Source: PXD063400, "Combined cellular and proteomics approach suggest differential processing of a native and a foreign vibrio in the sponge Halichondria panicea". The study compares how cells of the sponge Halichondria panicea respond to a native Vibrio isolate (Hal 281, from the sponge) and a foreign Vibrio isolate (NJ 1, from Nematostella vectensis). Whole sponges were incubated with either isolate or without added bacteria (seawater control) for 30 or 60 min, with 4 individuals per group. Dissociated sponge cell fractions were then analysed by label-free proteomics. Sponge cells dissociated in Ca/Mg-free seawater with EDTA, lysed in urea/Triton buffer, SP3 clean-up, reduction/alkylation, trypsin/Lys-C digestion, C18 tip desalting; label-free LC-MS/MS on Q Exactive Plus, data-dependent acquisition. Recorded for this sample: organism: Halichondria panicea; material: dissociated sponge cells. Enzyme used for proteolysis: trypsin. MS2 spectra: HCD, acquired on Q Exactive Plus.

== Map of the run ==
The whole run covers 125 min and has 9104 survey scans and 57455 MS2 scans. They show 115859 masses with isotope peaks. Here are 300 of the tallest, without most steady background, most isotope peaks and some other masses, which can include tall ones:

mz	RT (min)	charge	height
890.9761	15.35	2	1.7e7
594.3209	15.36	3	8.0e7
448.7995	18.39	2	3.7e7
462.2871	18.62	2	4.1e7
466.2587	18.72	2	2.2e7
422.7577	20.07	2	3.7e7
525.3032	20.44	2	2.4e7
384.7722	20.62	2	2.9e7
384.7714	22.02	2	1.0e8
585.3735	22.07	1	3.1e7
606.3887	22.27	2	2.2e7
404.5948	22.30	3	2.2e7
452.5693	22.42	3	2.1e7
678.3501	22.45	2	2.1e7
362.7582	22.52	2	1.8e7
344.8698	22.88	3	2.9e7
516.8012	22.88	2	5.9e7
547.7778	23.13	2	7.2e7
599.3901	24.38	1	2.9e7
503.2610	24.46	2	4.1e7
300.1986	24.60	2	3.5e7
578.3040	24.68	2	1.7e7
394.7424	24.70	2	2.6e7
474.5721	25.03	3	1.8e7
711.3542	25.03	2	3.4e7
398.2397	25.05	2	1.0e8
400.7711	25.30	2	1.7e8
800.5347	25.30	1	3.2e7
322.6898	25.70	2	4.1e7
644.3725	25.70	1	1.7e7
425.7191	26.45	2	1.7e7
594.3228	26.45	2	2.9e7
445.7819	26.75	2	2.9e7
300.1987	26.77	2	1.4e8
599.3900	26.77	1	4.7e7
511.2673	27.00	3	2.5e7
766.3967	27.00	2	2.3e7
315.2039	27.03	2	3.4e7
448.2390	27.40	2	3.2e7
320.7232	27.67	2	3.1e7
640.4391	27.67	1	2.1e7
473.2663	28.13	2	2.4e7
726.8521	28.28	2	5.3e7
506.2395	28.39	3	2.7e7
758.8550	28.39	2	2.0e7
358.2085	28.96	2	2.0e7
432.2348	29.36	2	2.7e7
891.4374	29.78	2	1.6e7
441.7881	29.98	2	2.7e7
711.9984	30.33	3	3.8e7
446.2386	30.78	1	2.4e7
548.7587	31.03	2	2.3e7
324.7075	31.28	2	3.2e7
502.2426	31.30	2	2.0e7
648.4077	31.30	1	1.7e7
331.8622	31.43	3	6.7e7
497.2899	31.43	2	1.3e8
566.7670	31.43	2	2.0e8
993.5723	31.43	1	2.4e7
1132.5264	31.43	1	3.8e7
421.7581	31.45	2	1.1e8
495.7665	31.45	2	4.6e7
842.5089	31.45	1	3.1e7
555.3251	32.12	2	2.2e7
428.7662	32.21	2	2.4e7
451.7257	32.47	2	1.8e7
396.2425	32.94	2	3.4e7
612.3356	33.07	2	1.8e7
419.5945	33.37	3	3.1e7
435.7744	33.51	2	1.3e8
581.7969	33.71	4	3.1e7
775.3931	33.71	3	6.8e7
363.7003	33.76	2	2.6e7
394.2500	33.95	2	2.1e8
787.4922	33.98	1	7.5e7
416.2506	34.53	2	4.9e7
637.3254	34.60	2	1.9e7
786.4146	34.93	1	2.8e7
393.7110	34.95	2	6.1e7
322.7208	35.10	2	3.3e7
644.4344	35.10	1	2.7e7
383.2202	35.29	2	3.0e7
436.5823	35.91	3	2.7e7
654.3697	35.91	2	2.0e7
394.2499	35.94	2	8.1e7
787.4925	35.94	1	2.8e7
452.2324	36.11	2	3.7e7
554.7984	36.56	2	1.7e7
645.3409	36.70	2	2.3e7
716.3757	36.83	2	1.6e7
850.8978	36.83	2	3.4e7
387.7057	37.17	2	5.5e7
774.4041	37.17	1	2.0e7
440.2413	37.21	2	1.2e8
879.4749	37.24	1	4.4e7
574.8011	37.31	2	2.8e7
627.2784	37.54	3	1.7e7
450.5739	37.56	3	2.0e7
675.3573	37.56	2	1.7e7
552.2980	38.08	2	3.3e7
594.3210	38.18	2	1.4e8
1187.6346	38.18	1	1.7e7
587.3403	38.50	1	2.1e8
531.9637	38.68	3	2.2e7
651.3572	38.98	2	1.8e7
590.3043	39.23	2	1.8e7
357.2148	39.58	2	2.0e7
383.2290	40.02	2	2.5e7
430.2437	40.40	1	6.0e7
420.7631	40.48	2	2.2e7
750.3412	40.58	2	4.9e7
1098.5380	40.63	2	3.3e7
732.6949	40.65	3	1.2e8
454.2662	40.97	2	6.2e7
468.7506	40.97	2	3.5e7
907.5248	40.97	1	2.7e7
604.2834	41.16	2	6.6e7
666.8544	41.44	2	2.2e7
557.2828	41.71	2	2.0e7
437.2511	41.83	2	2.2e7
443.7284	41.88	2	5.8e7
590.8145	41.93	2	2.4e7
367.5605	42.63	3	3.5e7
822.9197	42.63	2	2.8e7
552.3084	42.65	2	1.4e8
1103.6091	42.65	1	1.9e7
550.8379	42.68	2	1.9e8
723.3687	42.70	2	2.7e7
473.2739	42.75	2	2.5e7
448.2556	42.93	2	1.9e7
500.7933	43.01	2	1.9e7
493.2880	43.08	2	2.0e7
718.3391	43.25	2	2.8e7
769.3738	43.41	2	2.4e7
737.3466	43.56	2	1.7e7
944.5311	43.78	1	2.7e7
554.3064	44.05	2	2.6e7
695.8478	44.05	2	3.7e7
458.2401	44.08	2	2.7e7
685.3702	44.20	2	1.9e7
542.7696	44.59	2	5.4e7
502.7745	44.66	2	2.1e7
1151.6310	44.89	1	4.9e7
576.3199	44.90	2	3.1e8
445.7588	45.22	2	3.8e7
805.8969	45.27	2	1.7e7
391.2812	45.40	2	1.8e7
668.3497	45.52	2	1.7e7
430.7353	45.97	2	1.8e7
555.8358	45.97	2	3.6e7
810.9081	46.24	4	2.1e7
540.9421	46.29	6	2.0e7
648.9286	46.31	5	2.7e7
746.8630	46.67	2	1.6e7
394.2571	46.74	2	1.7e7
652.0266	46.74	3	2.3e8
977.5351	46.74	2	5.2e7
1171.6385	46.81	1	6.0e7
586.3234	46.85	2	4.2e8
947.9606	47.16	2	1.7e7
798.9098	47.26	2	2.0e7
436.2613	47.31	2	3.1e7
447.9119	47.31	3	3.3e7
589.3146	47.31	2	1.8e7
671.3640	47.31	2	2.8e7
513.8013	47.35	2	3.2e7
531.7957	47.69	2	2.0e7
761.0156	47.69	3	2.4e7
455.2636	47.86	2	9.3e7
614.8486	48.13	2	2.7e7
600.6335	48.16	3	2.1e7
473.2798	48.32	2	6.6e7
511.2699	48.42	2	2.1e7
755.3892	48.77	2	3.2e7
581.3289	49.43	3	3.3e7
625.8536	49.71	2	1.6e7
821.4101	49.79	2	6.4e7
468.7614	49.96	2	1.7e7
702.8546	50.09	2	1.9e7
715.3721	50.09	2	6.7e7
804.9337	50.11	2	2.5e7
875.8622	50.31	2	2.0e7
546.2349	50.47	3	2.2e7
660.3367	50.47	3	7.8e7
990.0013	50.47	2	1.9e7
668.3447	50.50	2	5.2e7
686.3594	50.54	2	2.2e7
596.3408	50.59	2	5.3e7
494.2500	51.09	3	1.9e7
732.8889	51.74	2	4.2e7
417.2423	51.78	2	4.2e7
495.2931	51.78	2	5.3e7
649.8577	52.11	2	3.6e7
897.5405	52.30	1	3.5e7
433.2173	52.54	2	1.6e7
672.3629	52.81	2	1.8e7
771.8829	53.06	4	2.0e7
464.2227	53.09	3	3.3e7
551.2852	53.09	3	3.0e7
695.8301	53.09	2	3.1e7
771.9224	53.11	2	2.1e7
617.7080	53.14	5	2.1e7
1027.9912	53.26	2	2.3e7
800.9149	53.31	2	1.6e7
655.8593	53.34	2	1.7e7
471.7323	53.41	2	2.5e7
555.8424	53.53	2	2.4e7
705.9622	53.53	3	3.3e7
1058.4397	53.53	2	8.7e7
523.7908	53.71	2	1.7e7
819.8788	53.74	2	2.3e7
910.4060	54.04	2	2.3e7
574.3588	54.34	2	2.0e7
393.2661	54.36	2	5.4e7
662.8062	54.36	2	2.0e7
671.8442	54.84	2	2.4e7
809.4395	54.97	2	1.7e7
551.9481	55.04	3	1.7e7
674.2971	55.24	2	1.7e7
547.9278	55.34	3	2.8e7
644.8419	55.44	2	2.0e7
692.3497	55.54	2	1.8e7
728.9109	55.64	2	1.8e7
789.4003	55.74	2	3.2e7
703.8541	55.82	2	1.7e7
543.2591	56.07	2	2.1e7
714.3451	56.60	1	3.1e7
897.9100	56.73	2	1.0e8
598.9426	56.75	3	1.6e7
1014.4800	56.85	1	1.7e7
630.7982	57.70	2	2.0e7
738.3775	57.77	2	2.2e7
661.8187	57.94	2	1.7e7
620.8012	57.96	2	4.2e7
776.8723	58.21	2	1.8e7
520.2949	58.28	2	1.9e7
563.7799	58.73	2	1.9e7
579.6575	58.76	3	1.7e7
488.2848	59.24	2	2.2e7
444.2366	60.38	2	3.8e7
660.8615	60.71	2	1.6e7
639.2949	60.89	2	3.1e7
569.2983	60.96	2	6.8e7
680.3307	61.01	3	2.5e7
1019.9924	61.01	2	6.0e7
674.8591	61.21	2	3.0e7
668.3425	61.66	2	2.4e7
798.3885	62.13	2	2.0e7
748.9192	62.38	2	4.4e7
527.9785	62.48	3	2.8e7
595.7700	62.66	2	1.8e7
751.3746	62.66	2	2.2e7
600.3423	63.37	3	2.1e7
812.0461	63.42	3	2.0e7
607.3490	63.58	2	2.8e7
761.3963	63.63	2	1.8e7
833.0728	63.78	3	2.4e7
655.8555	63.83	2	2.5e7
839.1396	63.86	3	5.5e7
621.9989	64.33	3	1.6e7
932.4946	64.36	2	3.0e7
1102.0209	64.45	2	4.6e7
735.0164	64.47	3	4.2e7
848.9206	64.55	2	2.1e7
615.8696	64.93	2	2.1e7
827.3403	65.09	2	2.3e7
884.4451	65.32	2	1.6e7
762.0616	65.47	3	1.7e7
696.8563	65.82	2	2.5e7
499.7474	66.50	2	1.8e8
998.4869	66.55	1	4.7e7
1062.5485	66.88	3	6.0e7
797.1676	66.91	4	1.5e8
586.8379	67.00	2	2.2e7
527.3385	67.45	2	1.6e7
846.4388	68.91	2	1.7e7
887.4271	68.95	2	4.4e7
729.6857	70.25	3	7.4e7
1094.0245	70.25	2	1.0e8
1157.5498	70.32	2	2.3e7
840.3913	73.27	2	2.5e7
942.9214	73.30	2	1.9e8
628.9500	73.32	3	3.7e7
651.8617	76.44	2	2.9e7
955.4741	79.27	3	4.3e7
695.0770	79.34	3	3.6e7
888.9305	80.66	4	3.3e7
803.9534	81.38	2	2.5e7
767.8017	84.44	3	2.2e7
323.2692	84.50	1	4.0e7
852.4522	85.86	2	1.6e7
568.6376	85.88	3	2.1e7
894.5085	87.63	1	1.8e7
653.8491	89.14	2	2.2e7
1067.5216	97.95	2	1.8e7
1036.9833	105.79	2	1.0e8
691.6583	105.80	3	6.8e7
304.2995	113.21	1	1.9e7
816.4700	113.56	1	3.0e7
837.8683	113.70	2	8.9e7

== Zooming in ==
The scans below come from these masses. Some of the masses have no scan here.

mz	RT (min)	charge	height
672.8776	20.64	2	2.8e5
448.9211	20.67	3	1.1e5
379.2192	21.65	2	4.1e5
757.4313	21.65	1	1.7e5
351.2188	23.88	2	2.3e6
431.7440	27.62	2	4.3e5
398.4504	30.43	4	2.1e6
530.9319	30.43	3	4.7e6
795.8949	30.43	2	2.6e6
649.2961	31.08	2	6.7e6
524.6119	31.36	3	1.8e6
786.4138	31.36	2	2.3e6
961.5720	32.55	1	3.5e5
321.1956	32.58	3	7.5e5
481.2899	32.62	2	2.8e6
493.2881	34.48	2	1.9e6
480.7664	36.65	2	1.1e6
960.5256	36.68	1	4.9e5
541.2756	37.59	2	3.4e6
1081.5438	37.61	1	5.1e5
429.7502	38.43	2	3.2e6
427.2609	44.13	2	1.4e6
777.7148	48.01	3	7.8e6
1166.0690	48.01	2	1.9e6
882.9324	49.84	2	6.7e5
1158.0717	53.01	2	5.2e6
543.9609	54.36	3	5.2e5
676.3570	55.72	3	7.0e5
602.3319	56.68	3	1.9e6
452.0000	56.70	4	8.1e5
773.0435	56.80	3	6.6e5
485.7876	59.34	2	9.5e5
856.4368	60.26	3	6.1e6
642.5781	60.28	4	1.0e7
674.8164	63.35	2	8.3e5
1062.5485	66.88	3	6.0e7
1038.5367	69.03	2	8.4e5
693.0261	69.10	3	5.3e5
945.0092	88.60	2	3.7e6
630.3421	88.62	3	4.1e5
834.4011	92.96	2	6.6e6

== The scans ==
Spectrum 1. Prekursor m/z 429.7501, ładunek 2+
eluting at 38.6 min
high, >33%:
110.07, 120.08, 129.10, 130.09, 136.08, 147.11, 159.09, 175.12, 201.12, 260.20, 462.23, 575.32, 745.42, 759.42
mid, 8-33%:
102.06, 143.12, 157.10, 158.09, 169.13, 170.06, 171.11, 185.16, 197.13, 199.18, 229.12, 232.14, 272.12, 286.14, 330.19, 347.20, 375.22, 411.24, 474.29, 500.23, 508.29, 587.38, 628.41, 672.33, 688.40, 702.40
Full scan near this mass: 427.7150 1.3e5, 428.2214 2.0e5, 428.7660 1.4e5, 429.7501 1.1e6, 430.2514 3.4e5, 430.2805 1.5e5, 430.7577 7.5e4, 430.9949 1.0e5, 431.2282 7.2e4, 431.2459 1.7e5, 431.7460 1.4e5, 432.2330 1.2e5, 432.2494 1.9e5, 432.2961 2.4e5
Explained peaks: imm. E (102.06) | a2 (129.10) | y1-NH3 (130.09) | y1 (147.11) | b2 (157.10) | b3 (272.12) | internal GDI (286.14) | y3 (375.22) | y4 (474.29) | y5 (587.38) | y6 (702.40) | y7 (759.42)
Leading candidate: VGDIVEVK
Chance of being right: 0.50
Other possibilities: VGDLVEVK 0.50
Leucine and isoleucine cannot be told apart here.

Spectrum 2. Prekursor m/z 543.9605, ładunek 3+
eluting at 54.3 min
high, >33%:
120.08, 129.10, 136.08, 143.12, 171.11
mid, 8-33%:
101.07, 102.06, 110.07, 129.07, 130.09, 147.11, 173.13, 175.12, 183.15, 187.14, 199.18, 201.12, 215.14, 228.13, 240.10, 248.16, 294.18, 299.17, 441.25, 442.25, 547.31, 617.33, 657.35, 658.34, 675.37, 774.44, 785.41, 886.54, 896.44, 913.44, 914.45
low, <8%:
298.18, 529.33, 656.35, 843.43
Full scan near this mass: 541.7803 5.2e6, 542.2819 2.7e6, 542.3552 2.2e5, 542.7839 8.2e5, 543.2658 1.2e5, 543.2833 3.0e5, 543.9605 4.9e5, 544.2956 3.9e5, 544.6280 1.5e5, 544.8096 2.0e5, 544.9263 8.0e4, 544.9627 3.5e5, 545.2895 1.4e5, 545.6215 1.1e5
Explained peaks: imm. Q (101.07) | y1-H2O (129.10) | y1-NH3 (130.09) | y1 (147.11) | y3 2+ (171.11) | a2 (173.13) | b2 (201.12) | y4 2+ (228.13) | b8-H2O (896.44) | b8 (914.45)
Leading candidate: TVNKDDIQKMNPPK picked at isotope +2
Chance of being right: 0.70

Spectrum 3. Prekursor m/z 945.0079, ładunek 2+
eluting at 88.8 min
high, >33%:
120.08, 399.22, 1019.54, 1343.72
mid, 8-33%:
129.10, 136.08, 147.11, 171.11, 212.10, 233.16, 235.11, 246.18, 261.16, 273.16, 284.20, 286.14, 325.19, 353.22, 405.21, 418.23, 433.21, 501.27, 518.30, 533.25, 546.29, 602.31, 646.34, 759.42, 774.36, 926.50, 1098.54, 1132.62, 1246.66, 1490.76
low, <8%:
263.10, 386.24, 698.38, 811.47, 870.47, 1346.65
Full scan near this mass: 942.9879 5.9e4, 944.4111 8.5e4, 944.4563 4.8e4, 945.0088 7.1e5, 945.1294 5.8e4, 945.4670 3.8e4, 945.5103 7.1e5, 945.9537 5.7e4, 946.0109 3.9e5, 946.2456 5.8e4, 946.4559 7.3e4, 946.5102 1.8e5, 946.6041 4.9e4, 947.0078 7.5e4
Explained peaks: imm. F (120.08) | y1-H2O (129.10) | imm. Y (136.08) | y1 (147.11) | b2 (171.11) | internal PN (212.10) | internal DF-CO (235.11) | y2 (246.18) | internal DF (263.10) | b3 (284.20) | internal GLD (286.14) | internal PNL (325.19) | b4 (399.22) | y4 (418.23) | internal GLDF (433.21) | y9-H2O 2+ (501.27) | a5 (518.30) | y5 (533.25) | b5 (546.29) | internal PYLID (602.31) | y6 (646.34) | internal PNLPYL (698.38) | y7 (759.42) | b8 (870.47) | y9 (1019.54) | y10 (1132.62) | y11 (1246.66) | y12 (1343.72)
Leading candidate: LGLDFPNLPYLIDGDVK
Chance of being right: 0.99

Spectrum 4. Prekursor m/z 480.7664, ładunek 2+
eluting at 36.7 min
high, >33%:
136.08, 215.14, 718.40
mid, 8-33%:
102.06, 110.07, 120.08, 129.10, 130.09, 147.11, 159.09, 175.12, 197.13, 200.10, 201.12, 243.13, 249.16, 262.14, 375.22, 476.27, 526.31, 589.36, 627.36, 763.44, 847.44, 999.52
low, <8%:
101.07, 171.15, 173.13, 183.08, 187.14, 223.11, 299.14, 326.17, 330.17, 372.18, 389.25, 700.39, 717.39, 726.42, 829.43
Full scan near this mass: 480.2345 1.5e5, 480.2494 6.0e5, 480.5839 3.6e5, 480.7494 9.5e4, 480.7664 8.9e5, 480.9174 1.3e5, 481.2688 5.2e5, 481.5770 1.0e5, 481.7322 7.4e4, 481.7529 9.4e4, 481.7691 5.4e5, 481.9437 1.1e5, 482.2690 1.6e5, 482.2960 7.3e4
Explained peaks: a1 (102.06) | a2 (215.14) | b2 (243.13) | internal ETV (330.17) | b3 (372.18) | y5 (589.36) | b6 (700.39) | y6 (718.40) | b7 (829.43)
Leading candidate: ELETVKEL
Chance of being right: 0.90

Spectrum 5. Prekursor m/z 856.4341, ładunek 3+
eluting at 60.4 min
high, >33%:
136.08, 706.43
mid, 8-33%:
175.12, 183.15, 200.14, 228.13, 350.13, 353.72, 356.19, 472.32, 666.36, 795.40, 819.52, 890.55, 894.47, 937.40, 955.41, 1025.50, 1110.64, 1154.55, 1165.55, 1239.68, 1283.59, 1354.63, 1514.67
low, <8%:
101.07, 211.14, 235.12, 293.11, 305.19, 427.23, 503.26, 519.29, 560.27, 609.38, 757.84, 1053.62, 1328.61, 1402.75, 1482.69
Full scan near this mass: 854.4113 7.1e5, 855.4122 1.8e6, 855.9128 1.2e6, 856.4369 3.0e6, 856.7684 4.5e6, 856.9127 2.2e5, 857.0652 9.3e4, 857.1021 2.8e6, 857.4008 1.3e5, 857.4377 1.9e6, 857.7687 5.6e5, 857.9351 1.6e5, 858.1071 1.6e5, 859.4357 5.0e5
Explained peaks: imm. Y (136.08) | y1 (175.12) | internal PI-CO (183.15) | internal PI (211.14) | internal YE (293.11) | y5 2+ (305.19) | internal YEG (350.13) | y6 2+ (353.72) | y4 (472.32) | internal PIYEG (560.27) | y5 (609.38) | y6 (706.43) | b15 2+ (757.84) | y7 (819.52) | y8 (890.55) | b10-H2O (937.40) | b10 (955.41) | y9 (1053.62) | y10 (1110.64) | b12 (1165.55) | y11 (1239.68) | b13 (1328.61) | y12 (1402.75) | b15 (1514.67)
Leading candidate: DSGDGVSHTVPIYEGYALPHAIIR
Chance of being right: 0.45
Other possibilities: DSGDGVSHTVPIYEGYALPHAILR 0.45
Leucine and isoleucine cannot be told apart here.

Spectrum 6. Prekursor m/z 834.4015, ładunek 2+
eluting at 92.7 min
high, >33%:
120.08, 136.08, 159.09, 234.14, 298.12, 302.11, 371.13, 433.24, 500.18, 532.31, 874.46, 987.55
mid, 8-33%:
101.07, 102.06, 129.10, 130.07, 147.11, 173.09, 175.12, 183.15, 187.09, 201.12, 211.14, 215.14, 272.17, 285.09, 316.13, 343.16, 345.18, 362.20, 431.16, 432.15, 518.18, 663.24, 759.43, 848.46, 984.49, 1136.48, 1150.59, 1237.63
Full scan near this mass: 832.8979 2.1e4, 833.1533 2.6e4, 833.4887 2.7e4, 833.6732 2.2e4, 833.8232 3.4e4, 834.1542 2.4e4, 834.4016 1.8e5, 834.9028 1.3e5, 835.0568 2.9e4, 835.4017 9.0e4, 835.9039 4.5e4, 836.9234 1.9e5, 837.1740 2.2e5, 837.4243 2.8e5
Explained peaks: imm. Q (101.07) | a1 (102.06) | y1-H2O (129.10) | imm. Y (136.08) | y1 (147.11) | imm. W (159.09) | y2 (234.14) | b2-H2O (298.12) | internal WD (302.11) | b2 (316.13) | internal DNL (343.16) | y3-NH3 (345.18) | y3 (362.20) | b3 (431.16) | y4 (433.24) | b4-H2O (500.18) | b4 (518.18) | b5-H2O (663.24) | y9 (987.55) | y10 (1150.59) | y11 (1237.63)
Leading candidate: (+42.01)-SWDSYVDNLIAQSK
Chance of being right: 0.99

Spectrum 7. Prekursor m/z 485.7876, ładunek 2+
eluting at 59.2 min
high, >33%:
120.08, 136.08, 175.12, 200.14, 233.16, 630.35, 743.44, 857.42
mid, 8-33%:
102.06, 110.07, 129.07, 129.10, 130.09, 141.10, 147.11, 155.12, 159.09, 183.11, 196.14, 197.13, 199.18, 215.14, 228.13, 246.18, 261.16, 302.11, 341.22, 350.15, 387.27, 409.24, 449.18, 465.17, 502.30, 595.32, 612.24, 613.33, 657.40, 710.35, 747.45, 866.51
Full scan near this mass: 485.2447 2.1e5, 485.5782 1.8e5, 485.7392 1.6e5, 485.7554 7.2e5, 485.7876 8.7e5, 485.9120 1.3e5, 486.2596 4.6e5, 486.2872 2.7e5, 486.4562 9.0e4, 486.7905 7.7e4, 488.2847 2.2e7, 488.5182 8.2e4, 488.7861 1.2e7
Explained peaks: y1 (175.12) | a2 (200.14) | b2 (228.13) | b3 (341.22) | y3 (387.27) | y4 (502.30) | y5-NH3 (613.33) | y5 (630.35) | y6 (743.44)
Leading candidate: NLLQDVIR
Chance of being right: 0.30
Other possibilities: NLIQDVLR 0.30; NLLQDVLR 0.30
Leucine and isoleucine cannot be told apart here.

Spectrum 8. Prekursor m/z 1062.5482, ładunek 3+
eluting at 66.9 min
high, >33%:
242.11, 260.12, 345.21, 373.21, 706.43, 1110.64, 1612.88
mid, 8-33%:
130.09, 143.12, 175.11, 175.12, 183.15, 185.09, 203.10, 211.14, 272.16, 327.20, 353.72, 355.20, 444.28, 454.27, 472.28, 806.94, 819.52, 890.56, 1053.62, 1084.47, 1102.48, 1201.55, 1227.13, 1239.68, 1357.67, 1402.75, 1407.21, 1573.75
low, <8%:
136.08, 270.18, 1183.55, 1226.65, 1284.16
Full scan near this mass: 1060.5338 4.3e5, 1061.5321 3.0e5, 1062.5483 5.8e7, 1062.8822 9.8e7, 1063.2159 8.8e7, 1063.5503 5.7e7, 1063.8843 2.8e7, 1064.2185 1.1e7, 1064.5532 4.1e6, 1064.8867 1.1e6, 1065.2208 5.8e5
Explained peaks: imm. Y (136.08) | a2 (175.11) | y1 (175.12) | internal PI-CO (183.15) | b2-H2O (185.09) | b2 (203.10) | internal PI (211.14) | b3-H2O (242.11) | b3 (260.12) | internal GIV (270.18) | internal TGI (272.16) | a4 (345.21) | y6 2+ (353.72) | b4-H2O (355.20) | b4 (373.21) | a5 (444.28) | b5-H2O (454.27) | b5 (472.28) | y6 (706.43) | y14 2+ (806.94) | y7 (819.52) | y8 (890.56) | y9 (1053.62) | y10 (1110.64) | y11 (1239.68) | b26 2+ (1357.67) | y12 (1402.75) | y26 2+ (1407.21) | b16 (1573.75) | y14 (1612.88)
Leading candidate: TTGIVFDSGDGVSHTVPIYEGYALPHAIIR
Chance of being right: 0.50
Other possibilities: TTGIVFDSGDGVSHTVPIYEGYALPHAILR 0.50
Leucine and isoleucine cannot be told apart here.

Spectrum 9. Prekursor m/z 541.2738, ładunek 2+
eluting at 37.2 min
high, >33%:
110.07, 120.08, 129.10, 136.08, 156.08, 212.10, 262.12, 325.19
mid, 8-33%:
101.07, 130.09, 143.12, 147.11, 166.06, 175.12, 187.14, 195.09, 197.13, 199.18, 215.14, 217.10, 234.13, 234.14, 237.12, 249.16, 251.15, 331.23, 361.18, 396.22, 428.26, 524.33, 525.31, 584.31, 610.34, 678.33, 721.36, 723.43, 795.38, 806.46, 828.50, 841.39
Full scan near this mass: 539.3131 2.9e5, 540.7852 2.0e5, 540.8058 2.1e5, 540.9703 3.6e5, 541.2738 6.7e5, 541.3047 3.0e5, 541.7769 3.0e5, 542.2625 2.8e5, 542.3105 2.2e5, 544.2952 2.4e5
Explained peaks: imm. H (110.07) | imm. F (120.08) | y1 (156.08) | y2-H2O (251.15) | b2 (262.12) | b3 (361.18) | y5 (584.31) | y6 (721.36) | b7-H2O (795.38)
Leading candidate: FNVHDVTLH
Chance of being right: 0.98

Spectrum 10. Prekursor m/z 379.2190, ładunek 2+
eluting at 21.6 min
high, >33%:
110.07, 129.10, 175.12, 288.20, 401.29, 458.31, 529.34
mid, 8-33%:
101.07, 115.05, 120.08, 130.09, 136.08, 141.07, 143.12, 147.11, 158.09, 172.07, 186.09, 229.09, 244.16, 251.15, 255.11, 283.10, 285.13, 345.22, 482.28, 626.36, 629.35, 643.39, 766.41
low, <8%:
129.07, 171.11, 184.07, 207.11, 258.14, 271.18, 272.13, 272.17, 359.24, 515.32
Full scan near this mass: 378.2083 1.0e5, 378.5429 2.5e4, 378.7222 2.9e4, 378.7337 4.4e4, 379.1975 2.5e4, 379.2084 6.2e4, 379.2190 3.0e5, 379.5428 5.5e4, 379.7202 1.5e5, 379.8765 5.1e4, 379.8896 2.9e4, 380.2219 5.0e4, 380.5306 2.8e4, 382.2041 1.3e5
Explained peaks: internal AG-CO (101.07) | internal AG (129.07) | internal GI-CO (143.12) | y1-NH3 (158.09) | internal GI (171.11) | y1 (175.12) | internal NA (186.09) | b2 (229.09) | y2-NH3 (271.18) | a3 (272.13) | b3-NH3 (283.10) | y2 (288.20) | y3 (401.29) | y4 (458.31) | y5 (529.34) | y6-NH3 (626.36) | y6 (643.39)
Leading candidate: NNAGILR
Chance of being right: 0.95

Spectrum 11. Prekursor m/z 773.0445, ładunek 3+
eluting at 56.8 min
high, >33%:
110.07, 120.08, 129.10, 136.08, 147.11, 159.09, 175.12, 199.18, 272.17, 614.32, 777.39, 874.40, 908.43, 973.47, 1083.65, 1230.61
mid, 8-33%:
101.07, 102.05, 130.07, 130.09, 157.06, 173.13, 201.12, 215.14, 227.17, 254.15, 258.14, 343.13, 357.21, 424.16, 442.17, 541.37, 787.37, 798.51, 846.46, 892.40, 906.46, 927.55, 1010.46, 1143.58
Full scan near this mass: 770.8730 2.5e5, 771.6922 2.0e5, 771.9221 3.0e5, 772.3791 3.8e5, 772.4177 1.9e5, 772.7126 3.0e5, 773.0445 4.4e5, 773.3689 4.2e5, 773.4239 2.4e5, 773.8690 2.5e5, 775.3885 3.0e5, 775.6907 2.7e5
Explained peaks: imm. F (120.08) | imm. Y (136.08) | y1 (175.12) | internal PGV (254.15) | internal LSG (258.14) | b3 (357.21) | y6 (614.32) | b8 (906.46) | y8 (908.43)
Leading candidate: KDLYAN(+0.98)TVLSGGSTM(+15.99)FPGVADR picked at isotope +1
Chance of being right: 0.60

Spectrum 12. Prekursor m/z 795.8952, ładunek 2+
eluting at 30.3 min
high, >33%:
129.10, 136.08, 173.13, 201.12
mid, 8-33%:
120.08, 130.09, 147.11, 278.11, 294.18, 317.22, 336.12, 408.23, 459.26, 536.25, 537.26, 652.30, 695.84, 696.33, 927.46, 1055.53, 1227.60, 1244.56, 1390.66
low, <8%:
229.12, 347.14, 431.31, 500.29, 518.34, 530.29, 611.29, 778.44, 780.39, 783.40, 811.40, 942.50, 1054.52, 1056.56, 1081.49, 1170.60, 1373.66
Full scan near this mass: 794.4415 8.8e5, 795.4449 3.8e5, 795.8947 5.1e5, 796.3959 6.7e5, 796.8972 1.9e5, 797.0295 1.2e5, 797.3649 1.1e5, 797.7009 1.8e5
Explained peaks: imm. F (120.08) | y1-H2O (129.10) | y1-NH3 (130.09) | imm. Y (136.08) | y1 (147.11) | a2 (173.13) | b2 (201.12) | y2 (294.18) | internal YGD (336.12) | y3 (408.23) | y4 (537.26) | y5 (652.30) | y11 2+ (695.84) | y6 (780.39) | a7 (783.40) | b7 (811.40) | y7 (927.46) | b9 (1054.52) | y9 (1170.60) | y10 (1227.60) | y11-NH3 (1373.66) | y11 (1390.66)
Leading candidate: SIYGDKFKDENFK
Chance of being right: 0.99

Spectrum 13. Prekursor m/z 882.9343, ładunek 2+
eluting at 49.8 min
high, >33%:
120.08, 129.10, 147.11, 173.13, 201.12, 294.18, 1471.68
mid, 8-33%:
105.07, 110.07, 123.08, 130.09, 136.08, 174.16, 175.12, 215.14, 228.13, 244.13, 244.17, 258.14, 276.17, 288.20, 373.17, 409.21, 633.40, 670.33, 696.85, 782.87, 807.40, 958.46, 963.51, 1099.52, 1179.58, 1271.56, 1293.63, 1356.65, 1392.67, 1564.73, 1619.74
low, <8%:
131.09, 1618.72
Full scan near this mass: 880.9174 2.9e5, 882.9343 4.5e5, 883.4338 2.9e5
Explained peaks: imm. F (120.08) | y1-H2O (129.10) | y1-NH3 (130.09) | y1 (147.11) | a2 (173.13) | b2 (201.12) | b3 (258.14) | y2-H2O (276.17) | y2 (294.18) | b4 (373.17) | y3 (409.21) | y12 2+ (696.85) | y14 2+ (782.87) | y7 (807.40) | b9 (958.46) | y8 (963.51) | y10 (1179.58) | y11 (1293.63) | b13 (1356.65) | b14 (1471.68) | y14 (1564.73)
Leading candidate: TVGDVNTDRPGMLDFK
Chance of being right: 0.99

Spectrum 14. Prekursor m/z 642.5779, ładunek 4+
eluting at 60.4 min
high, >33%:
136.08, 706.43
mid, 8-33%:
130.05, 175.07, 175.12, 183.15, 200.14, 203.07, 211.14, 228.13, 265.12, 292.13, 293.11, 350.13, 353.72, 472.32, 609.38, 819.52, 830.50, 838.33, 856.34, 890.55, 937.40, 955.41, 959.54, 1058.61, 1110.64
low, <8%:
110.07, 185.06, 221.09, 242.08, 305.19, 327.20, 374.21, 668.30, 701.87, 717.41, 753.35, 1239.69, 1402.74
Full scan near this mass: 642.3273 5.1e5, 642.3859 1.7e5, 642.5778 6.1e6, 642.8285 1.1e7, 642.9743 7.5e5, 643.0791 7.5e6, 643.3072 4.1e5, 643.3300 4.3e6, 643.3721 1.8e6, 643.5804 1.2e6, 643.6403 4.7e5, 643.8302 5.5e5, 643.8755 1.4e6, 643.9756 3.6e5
Explained peaks: imm. H (110.07) | imm. Y (136.08) | a2 (175.07) | y1 (175.12) | internal PI-CO (183.15) | b2-H2O (185.06) | b2 (203.07) | internal PI (211.14) | internal GY (221.09) | b3-H2O (242.08) | internal YE-CO (265.12) | internal GYA (292.13) | internal YE (293.11) | y5 2+ (305.19) | internal YEG (350.13) | y6 2+ (353.72) | internal PIY (374.21) | y4 (472.32) | y5 (609.38) | y12 2+ (701.87) | y6 (706.43) | y7 (819.52) | b9-H2O (838.33) | b9 (856.34) | y8 (890.55) | b10-H2O (937.40) | b10 (955.41) | y10 (1110.64) | y11 (1239.69) | y12 (1402.74)
Leading candidate: DSGDGVSHTVPIYEGYALPHAIIR
Chance of being right: 0.50
Other possibilities: DSGDGVSHTVPIYEGYALPHAILR 0.50
Leucine and isoleucine cannot be told apart here.

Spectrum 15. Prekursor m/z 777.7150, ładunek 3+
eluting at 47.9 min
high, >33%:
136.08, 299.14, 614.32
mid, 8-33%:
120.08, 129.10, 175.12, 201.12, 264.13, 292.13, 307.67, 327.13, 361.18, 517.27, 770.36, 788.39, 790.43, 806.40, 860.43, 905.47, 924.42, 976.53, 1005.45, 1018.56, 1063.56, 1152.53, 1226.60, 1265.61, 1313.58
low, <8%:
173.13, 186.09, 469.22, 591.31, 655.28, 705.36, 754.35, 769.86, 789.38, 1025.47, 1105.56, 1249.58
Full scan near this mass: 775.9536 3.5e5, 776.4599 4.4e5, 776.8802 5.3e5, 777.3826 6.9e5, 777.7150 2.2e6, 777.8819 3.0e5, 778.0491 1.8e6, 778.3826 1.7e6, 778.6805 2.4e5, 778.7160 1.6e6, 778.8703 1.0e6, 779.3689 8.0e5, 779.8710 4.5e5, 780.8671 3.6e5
Explained peaks: imm. F (120.08) | imm. Y (136.08) | internal TV-CO (173.13) | y1 (175.12) | internal AN (186.09) | internal TV (201.12) | y6 2+ (307.67) | y3 (361.18) | y5 (517.27) | b5 (591.31) | y6 (614.32) | b7-H2O (788.39) | b7-NH3 (789.38) | b7 (806.40) | b8 (905.47) | y8 (924.42) | b9 (1018.56) | y9 (1025.47) | y13 (1313.58)
Leading candidate: KDLYANTVLSGGSTM(+31.99)FPGVADR
Chance of being right: 0.85

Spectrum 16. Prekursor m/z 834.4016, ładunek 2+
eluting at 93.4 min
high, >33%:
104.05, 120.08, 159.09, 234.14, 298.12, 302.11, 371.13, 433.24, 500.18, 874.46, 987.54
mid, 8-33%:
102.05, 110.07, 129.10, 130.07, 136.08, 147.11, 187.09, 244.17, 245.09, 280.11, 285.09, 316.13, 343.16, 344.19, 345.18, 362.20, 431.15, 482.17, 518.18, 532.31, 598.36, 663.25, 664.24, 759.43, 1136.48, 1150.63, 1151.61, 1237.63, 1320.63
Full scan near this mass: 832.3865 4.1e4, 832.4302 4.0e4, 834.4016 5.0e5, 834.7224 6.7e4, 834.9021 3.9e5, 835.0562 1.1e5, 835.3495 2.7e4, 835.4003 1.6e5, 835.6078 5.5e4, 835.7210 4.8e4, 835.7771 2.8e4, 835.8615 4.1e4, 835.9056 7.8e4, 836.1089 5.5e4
The same precursor as scan 6. Recurring here: that scan's b3, b4, y1, y2, y3, y4, y9 and y11.
Explained peaks: a1 (102.05) | y1-H2O (129.10) | imm. Y (136.08) | y1 (147.11) | imm. W (159.09) | y2 (234.14) | b2-H2O (298.12) | internal WD (302.11) | b2 (316.13) | internal DNL (343.16) | y3-H2O (344.19) | y3-NH3 (345.18) | y3 (362.20) | b3 (431.15) | y4 (433.24) | b4-H2O (500.18) | b4 (518.18) | b5-H2O (663.25) | y9 (987.54) | y11 (1237.63)
Leading candidate: (+42.01)-SWDSYVDNLIAQSK
Chance of being right: 0.99

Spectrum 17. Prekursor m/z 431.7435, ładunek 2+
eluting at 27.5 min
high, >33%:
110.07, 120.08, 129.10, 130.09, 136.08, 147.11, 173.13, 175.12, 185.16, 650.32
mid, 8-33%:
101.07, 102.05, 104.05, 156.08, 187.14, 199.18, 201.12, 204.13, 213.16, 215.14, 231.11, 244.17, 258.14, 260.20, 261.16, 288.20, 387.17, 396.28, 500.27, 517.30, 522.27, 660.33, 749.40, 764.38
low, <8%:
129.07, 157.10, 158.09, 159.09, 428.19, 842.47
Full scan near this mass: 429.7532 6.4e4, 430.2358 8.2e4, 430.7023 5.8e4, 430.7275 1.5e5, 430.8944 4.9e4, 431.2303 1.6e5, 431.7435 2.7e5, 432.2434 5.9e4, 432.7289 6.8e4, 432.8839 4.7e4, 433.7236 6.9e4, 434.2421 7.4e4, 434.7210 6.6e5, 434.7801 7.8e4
Explained peaks: imm. F (120.08) | y1-H2O (129.10) | y1-NH3 (130.09) | y1 (147.11) | a2 (185.16) | y2 (204.13) | b2 (213.16) | y3 (261.16) | y6 (522.27) | y8 (650.32) | y9 (749.40)
Leading candidate: LVGAGGFGGK
Chance of being right: 0.99

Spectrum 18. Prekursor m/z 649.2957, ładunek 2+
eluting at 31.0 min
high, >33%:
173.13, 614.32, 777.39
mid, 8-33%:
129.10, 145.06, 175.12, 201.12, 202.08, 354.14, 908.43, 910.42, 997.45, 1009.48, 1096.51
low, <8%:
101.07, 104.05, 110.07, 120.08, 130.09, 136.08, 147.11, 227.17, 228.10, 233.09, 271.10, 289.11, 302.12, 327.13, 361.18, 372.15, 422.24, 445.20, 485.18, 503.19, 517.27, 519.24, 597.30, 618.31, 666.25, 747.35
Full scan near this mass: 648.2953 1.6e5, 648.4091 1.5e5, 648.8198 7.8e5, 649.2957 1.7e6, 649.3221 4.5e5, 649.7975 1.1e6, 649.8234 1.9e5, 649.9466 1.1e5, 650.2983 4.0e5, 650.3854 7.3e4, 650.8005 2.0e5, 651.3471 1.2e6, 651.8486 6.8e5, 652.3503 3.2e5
Compared with scan 15, this peptide measures about 1033.55 Da lighter. Recurring here: scan 15's y1, y3, y5 and y6.
Explained peaks: imm. M (104.05) | imm. F (120.08) | b2 (145.06) | y1 (175.12) | b3 (202.08) | b4-H2O (271.10) | b4 (289.11) | y3 (361.18) | b5-H2O (372.15) | y5 (517.27) | y6-NH3 (597.30) | y6 (614.32) | b7-H2O (666.25) | y8 (908.43) | y9 (1009.48) | y10 (1096.51)
Leading candidate: SGGSTM(+15.99)FPGVADR
Chance of being right: 0.60
Other possibilities: SGGSTMFP(+15.99)GVADR 0.35
Same sequence; the site is what is uncertain.

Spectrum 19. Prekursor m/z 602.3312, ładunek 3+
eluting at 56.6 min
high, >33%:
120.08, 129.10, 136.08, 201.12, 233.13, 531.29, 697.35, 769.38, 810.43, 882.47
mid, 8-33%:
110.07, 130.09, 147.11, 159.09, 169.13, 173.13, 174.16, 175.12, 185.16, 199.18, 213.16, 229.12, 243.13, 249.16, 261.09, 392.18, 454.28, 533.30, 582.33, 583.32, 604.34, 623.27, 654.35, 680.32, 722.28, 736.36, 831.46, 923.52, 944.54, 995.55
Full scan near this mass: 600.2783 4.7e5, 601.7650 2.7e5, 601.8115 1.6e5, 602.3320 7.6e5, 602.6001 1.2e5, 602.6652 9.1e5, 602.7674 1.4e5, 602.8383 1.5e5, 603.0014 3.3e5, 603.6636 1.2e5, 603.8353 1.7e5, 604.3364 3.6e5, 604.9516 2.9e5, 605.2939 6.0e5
Explained peaks: imm. H (110.07) | y1-H2O (129.10) | y1-NH3 (130.09) | y1 (147.11) | a2 (201.12) | b2 (229.12) | y6 (654.35) | b6-NH3 (680.32) | b6 (697.35) | y7 (769.38) | b7 (810.43) | y8 (882.47) | b8 (923.52) | y9 (995.55)
Leading candidate: DLKPENILLDEAGHIK
Chance of being right: 0.99

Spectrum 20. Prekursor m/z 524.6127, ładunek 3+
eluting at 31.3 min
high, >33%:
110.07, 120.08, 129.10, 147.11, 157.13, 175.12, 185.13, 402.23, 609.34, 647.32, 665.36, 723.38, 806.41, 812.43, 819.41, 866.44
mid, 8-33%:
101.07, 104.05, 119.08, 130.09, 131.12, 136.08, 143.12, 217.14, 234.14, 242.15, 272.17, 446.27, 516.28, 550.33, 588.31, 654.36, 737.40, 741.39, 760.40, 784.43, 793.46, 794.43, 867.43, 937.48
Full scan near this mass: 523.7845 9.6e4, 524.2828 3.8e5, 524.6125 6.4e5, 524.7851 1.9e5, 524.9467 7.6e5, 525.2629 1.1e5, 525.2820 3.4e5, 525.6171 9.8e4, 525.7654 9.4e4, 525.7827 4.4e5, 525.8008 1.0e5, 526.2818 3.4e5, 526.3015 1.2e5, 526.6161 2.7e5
Explained peaks: imm. M (104.05) | y1-H2O (129.10) | y1-NH3 (130.09) | y1 (147.11) | b3-H2O 2+ (175.12) | y2 (234.14) | y4 (402.23) | y5 (516.28) | y6 (647.32) | b6 (654.36) | b7-H2O (723.38) | b7 (741.39) | y7 (760.40) | a8 (784.43) | b8 (812.43)
Leading candidate: RPISAESAIMNPASK
Chance of being right: 0.99

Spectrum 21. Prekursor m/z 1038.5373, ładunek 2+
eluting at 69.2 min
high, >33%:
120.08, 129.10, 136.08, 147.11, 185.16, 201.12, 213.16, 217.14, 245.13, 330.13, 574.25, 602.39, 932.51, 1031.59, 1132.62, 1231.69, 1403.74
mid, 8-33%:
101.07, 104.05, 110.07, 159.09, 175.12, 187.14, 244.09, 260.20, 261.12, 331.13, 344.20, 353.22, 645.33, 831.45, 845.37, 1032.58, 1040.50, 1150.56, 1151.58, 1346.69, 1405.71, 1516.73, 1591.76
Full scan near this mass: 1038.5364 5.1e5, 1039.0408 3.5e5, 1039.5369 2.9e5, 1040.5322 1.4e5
Explained peaks: imm. M (104.05) | y1-H2O (129.10) | y1 (147.11) | internal LV-CO (185.16) | internal VT (201.12) | internal LV (213.16) | a2 (217.14) | internal DGA (244.09) | b2 (245.13) | y2 (260.20) | internal VDD (330.13) | internal TND (331.13) | b3 (344.20) | b5 (574.25) | y6 (602.39) | y8 (831.45) | b8 (845.37) | y9 (932.51) | y11 (1132.62) | y12 (1231.69) | y14 (1403.74)
Leading candidate: MLVDDVGDVTVTNDGATILK
Chance of being right: 0.90

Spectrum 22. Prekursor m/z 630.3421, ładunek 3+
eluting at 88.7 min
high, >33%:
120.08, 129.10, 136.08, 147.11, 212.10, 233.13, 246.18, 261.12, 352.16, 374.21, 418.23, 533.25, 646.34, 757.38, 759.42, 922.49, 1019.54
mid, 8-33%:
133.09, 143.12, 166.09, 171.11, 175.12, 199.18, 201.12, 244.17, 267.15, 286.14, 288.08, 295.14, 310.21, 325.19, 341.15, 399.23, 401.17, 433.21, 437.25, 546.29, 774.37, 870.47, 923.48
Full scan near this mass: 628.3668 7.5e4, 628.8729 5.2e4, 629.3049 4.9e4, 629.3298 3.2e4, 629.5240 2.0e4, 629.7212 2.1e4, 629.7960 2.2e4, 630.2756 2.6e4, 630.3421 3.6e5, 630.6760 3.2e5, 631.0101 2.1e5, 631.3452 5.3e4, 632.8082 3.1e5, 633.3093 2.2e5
Same neutral mass as scan 3, at another charge and at about the same time. Recurring here: scan 3's b8, y1, y2, y4, y5, y6, y7 and y9.
Explained peaks: imm. F (120.08) | y1-H2O (129.10) | imm. Y (136.08) | a2 (143.12) | y1 (147.11) | b2 (171.11) | internal PN (212.10) | internal PY-CO (233.13) | y2 (246.18) | internal PY (261.12) | internal GLD (286.14) | internal DGD (288.08) | internal PNL (325.19) | internal LPY (374.21) | b4 (399.23) | internal IDGD (401.17) | y4 (418.23) | internal GLDF (433.21) | y5 (533.25) | b5 (546.29) | y6 (646.34) | b7 (757.38) | y7 (759.42) | b8 (870.47) | y8 (922.49) | y9 (1019.54)
Leading candidate: LGLDFPNLPYLIDGDVK
Chance of being right: 0.99

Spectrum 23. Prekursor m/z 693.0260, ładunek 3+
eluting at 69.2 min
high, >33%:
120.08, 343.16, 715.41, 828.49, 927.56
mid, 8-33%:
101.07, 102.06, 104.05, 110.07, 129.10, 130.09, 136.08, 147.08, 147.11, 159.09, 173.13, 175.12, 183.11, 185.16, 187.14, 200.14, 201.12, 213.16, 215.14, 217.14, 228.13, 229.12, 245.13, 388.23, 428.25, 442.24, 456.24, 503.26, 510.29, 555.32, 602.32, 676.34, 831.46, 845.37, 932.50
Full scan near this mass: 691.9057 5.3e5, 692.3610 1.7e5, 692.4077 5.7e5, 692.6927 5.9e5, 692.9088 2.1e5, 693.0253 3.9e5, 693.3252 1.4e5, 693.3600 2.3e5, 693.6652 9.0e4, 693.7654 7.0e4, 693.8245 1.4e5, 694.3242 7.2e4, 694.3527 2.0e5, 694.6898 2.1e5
Explained peaks: imm. M (104.05) | y1-H2O (129.10) | y1-NH3 (130.09) | y1 (147.11) | y3 2+ (187.14) | a2 (217.14) | b2 (245.13) | y8 (831.46) | b8 (845.37) | y9 (932.50)
Leading candidate: MLVDDVGDVTVTNDGATILK picked at isotope +1
Chance of being right: 0.90

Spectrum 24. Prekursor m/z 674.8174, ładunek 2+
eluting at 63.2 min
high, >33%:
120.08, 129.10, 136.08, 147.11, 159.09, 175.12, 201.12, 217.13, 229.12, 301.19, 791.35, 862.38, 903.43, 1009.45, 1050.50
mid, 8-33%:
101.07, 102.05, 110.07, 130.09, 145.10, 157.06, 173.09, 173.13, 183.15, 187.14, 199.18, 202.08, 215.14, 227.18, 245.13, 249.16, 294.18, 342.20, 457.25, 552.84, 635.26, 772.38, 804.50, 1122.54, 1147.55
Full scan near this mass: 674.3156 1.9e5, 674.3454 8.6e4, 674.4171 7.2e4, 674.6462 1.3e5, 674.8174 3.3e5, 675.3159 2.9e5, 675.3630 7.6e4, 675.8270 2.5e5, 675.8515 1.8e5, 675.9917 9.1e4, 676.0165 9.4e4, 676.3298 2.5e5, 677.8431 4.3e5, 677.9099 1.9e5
Explained peaks: none
Leading candidate: unassigned

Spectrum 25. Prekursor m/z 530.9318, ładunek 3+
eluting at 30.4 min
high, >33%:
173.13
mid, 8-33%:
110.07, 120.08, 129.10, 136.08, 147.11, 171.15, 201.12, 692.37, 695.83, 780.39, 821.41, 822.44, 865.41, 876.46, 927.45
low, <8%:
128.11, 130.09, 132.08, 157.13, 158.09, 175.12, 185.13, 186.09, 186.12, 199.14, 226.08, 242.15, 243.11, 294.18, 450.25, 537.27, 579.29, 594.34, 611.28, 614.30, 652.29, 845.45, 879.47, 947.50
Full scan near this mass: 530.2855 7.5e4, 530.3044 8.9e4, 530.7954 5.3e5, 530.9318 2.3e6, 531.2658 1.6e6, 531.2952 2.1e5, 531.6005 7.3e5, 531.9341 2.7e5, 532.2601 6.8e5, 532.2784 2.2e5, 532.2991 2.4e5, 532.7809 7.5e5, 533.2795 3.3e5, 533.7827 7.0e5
Same neutral mass as scan 12, in a different charge state and at about the same time. Recurring here: that scan's b2, y1, y2, y4, y5, y6, y7 and y11 2+.
Explained peaks: imm. F (120.08) | y1-H2O (129.10) | y1-NH3 (130.09) | imm. Y (136.08) | y1 (147.11) | a2 (173.13) | b2 (201.12) | y2 (294.18) | y4 (537.27) | y10 2+ (614.30) | y5 (652.29) | y11 2+ (695.83) | y6 (780.39) | y7 (927.45)
Leading candidate: SIYGDKFKDENFK
Chance of being right: 0.99

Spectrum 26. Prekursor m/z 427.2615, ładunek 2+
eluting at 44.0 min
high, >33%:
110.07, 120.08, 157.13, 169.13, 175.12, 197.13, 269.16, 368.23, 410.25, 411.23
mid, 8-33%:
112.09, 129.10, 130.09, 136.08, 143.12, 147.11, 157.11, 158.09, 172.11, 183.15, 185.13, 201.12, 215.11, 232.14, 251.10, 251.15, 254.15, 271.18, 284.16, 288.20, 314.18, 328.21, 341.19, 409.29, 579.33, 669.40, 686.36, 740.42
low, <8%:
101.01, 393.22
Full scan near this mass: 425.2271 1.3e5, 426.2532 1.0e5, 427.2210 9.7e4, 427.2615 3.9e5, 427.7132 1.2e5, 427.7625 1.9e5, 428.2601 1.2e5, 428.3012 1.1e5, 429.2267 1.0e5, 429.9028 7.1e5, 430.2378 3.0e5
Explained peaks: imm. H (110.07) | a2 (157.13) | b2 (185.13) | y2-H2O (251.15) | b3-H2O (254.15) | y2 (269.16) | y3 (368.23) | y6 (669.40) | y7 (740.42)
Leading candidate: LASTLVHL
Chance of being right: 0.95

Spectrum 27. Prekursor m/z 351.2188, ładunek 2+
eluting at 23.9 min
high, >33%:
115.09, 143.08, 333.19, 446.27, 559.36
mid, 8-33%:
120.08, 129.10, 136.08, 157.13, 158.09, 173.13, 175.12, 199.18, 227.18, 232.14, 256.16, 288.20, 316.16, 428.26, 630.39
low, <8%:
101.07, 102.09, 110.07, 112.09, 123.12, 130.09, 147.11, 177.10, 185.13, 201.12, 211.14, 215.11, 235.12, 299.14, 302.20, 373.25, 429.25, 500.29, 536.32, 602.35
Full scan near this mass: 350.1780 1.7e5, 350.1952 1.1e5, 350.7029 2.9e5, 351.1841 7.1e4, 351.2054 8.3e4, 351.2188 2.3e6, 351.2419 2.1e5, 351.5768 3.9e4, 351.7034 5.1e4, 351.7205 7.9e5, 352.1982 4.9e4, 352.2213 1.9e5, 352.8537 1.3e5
Explained peaks: imm. R-NH3 (112.09) | a2 (115.09) | b2 (143.08) | internal AI-CO (157.13) | y1-NH3 (158.09) | y1 (175.12) | internal AI (185.13) | internal IL-CO (199.18) | y2-NH3 (215.11) | internal IL (227.18) | y2 (232.14) | b3 (256.16) | y3-NH3 (316.16) | y3 (333.19) | y4-H2O (428.26) | y4-NH3 (429.25) | y4 (446.27) | y5 (559.36) | y6 (630.39)
Leading candidate: AAILTGR
Chance of being right: 0.30
Other possibilities: AALLTGR 0.30; AAIITGR 0.30
Leucine and isoleucine cannot be told apart here.

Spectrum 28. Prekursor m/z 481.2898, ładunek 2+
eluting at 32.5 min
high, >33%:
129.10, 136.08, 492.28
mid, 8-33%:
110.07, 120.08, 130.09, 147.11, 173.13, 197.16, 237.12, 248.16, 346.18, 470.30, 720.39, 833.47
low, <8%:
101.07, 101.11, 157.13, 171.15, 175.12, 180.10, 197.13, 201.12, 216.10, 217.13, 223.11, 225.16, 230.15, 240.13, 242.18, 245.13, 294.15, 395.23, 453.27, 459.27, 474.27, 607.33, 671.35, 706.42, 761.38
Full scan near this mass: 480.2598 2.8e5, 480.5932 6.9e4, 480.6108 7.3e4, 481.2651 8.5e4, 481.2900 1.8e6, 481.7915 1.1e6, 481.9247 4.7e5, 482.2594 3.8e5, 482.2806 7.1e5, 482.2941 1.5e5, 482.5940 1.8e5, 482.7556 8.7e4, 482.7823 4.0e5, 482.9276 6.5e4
Explained peaks: a1 (101.11) | imm. F (120.08) | y1-H2O (129.10) | y1-NH3 (130.09) | y1 (147.11) | internal PF-CO (217.13) | b2-NH3 (225.16) | y2-H2O (230.15) | b2 (242.18) | internal PF (245.13) | y2 (248.16) | internal PFT (346.18) | b4-NH3 (453.27) | b4 (470.30) | y4-H2O (474.27) | y4 (492.28) | y6 (720.39) | y7 (833.47)
Leading candidate: KILDPFTK
Chance of being right: 0.99

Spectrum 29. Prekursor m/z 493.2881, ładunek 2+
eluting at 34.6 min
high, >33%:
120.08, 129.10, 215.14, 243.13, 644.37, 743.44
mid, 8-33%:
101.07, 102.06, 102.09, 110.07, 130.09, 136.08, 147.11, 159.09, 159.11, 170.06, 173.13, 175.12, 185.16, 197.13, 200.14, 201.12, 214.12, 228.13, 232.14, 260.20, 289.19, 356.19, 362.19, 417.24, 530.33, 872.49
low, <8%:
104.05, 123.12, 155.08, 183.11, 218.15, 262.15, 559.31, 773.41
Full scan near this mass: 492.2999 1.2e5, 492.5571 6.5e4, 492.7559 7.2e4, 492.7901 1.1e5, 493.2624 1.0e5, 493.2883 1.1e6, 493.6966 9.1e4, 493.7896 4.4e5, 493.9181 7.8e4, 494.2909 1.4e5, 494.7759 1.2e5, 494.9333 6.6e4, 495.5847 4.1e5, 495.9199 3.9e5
Explained peaks: imm. Q (101.07) | imm. E (102.06) | y1-H2O (129.10) | y1-NH3 (130.09) | y1 (147.11) | y2-H2O (200.14) | y2-NH3 (201.12) | internal VN (214.12) | a2 (215.14) | y2 (218.15) | internal NL (228.13) | b2 (243.13) | y3 (289.19) | internal NLQ (356.19) | y4 (417.24) | y5 (530.33) | y6 (644.37) | y7 (743.44) | y8 (872.49)
Leading candidate: LEVNLQAAK
Chance of being right: 0.99

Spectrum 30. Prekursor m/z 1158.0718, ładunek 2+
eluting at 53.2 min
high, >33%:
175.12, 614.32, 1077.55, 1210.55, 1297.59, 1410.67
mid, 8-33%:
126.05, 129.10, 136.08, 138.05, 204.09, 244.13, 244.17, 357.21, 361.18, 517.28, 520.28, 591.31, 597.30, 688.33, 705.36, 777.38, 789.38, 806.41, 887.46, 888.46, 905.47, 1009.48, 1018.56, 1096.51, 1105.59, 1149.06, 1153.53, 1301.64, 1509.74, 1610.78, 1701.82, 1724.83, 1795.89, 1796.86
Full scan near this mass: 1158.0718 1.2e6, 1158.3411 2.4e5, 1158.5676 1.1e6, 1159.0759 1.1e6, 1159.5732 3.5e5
Against scan 15, the neutral mass is about 15.99 Da lighter. The peaks in common include scan 15's b5, b7, b8, b9, y1, y3, y5 and y6. Shifted by that mass: scan 15's y9 to 1009.48, y13 to 1297.59.
Explained peaks: imm. Y (136.08) | y1 (175.12) | b2 (244.13) | b3 (357.21) | y3 (361.18) | y5 (517.28) | b4 (520.28) | b5 (591.31) | y6-NH3 (597.30) | y6 (614.32) | b6-NH3 (688.33) | b6 (705.36) | b7-NH3 (789.38) | b7 (806.41) | b8-H2O (887.46) | b8-NH3 (888.46) | b8 (905.47) | y9 (1009.48) | b9 (1018.56) | y10 (1096.51) | b10 (1105.59) | precursor-H2O 2+ (1149.06) | y11 (1153.53) | y12 (1210.55) | y13 (1297.59) | y14 (1410.67) | y15 (1509.74) | y16 (1610.78) | b16 (1701.82) | y17 (1724.83)
Leading candidate: KDLYANTVLSGGSTM(+15.99)FPGVADR
Chance of being right: 0.99

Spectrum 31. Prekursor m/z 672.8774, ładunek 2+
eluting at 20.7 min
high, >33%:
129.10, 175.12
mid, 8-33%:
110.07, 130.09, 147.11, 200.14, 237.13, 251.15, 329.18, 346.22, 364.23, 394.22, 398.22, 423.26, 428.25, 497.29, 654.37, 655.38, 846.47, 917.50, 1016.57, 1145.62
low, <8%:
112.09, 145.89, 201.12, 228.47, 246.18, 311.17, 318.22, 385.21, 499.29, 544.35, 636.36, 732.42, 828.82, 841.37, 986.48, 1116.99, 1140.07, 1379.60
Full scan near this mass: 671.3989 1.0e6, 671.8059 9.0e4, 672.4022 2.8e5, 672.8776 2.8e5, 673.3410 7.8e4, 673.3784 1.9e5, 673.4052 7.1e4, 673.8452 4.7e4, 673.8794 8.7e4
Explained peaks: y1-H2O (129.10) | y1-NH3 (130.09) | y1 (147.11) | b2 (200.14) | y2 (246.18) | b3-H2O (311.17) | b3 (329.18) | b4 (428.25) | b5 (499.29) | y5 (544.35) | y7 (732.42) | y8 (846.47) | y9 (917.50) | b10 (986.48) | y10 (1016.57) | y11 (1145.62)
Leading candidate: AKEVANSTANLVK
Chance of being right: 0.99

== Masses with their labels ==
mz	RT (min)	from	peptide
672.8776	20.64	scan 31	AKEVANSTANLVK
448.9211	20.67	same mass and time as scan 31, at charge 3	AKEVANSTANLVK
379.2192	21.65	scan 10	NNAGILR
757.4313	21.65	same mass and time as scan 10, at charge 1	NNAGILR
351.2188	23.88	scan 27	AAILTGR (I or L uncertain)
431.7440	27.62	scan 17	LVGAGGFGGK
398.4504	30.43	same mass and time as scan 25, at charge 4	SIYGDKFKDENFK
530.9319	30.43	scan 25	SIYGDKFKDENFK
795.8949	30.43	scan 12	SIYGDKFKDENFK
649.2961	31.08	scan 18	SGGSTM(+15.99)FPGVADR (site uncertain)
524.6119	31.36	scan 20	RPISAESAIMNPASK
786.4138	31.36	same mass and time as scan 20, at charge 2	RPISAESAIMNPASK
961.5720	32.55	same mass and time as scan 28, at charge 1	KILDPFTK
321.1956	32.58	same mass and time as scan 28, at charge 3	KILDPFTK
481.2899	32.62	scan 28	KILDPFTK
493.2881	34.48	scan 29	LEVNLQAAK
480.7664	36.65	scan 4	ELETVKEL
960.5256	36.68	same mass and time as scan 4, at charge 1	ELETVKEL
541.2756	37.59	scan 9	FNVHDVTLH
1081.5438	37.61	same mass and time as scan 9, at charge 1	FNVHDVTLH
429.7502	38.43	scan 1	VGDIVEVK (I or L uncertain)
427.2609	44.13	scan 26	LASTLVHL
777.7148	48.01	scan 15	KDLYANTVLSGGSTM(+31.99)FPGVADR
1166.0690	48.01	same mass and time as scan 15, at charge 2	KDLYANTVLSGGSTM(+31.99)FPGVADR
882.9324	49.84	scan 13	TVGDVNTDRPGMLDFK
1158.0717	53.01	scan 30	KDLYANTVLSGGSTM(+15.99)FPGVADR
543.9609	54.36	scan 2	TVNKDDIQKMNPPK picked at isotope +2 (uncertain)
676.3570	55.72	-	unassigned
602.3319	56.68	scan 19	DLKPENILLDEAGHIK
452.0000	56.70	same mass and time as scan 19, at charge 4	DLKPENILLDEAGHIK
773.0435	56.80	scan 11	KDLYAN(+0.98)TVLSGGSTM(+15.99)FPGVADR picked at isotope +1 (uncertain)
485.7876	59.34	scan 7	NLLQDVIR (I or L uncertain)
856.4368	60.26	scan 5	DSGDGVSHTVPIYEGYALPHAIIR (I or L uncertain)
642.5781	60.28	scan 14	DSGDGVSHTVPIYEGYALPHAIIR (I or L uncertain)
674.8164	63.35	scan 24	unassigned
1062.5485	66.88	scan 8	TTGIVFDSGDGVSHTVPIYEGYALPHAIIR (I or L uncertain)
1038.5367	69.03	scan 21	MLVDDVGDVTVTNDGATILK
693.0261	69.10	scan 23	MLVDDVGDVTVTNDGATILK picked at isotope +1
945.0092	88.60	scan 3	LGLDFPNLPYLIDGDVK
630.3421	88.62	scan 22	LGLDFPNLPYLIDGDVK
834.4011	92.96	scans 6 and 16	(+42.01)-SWDSYVDNLIAQSK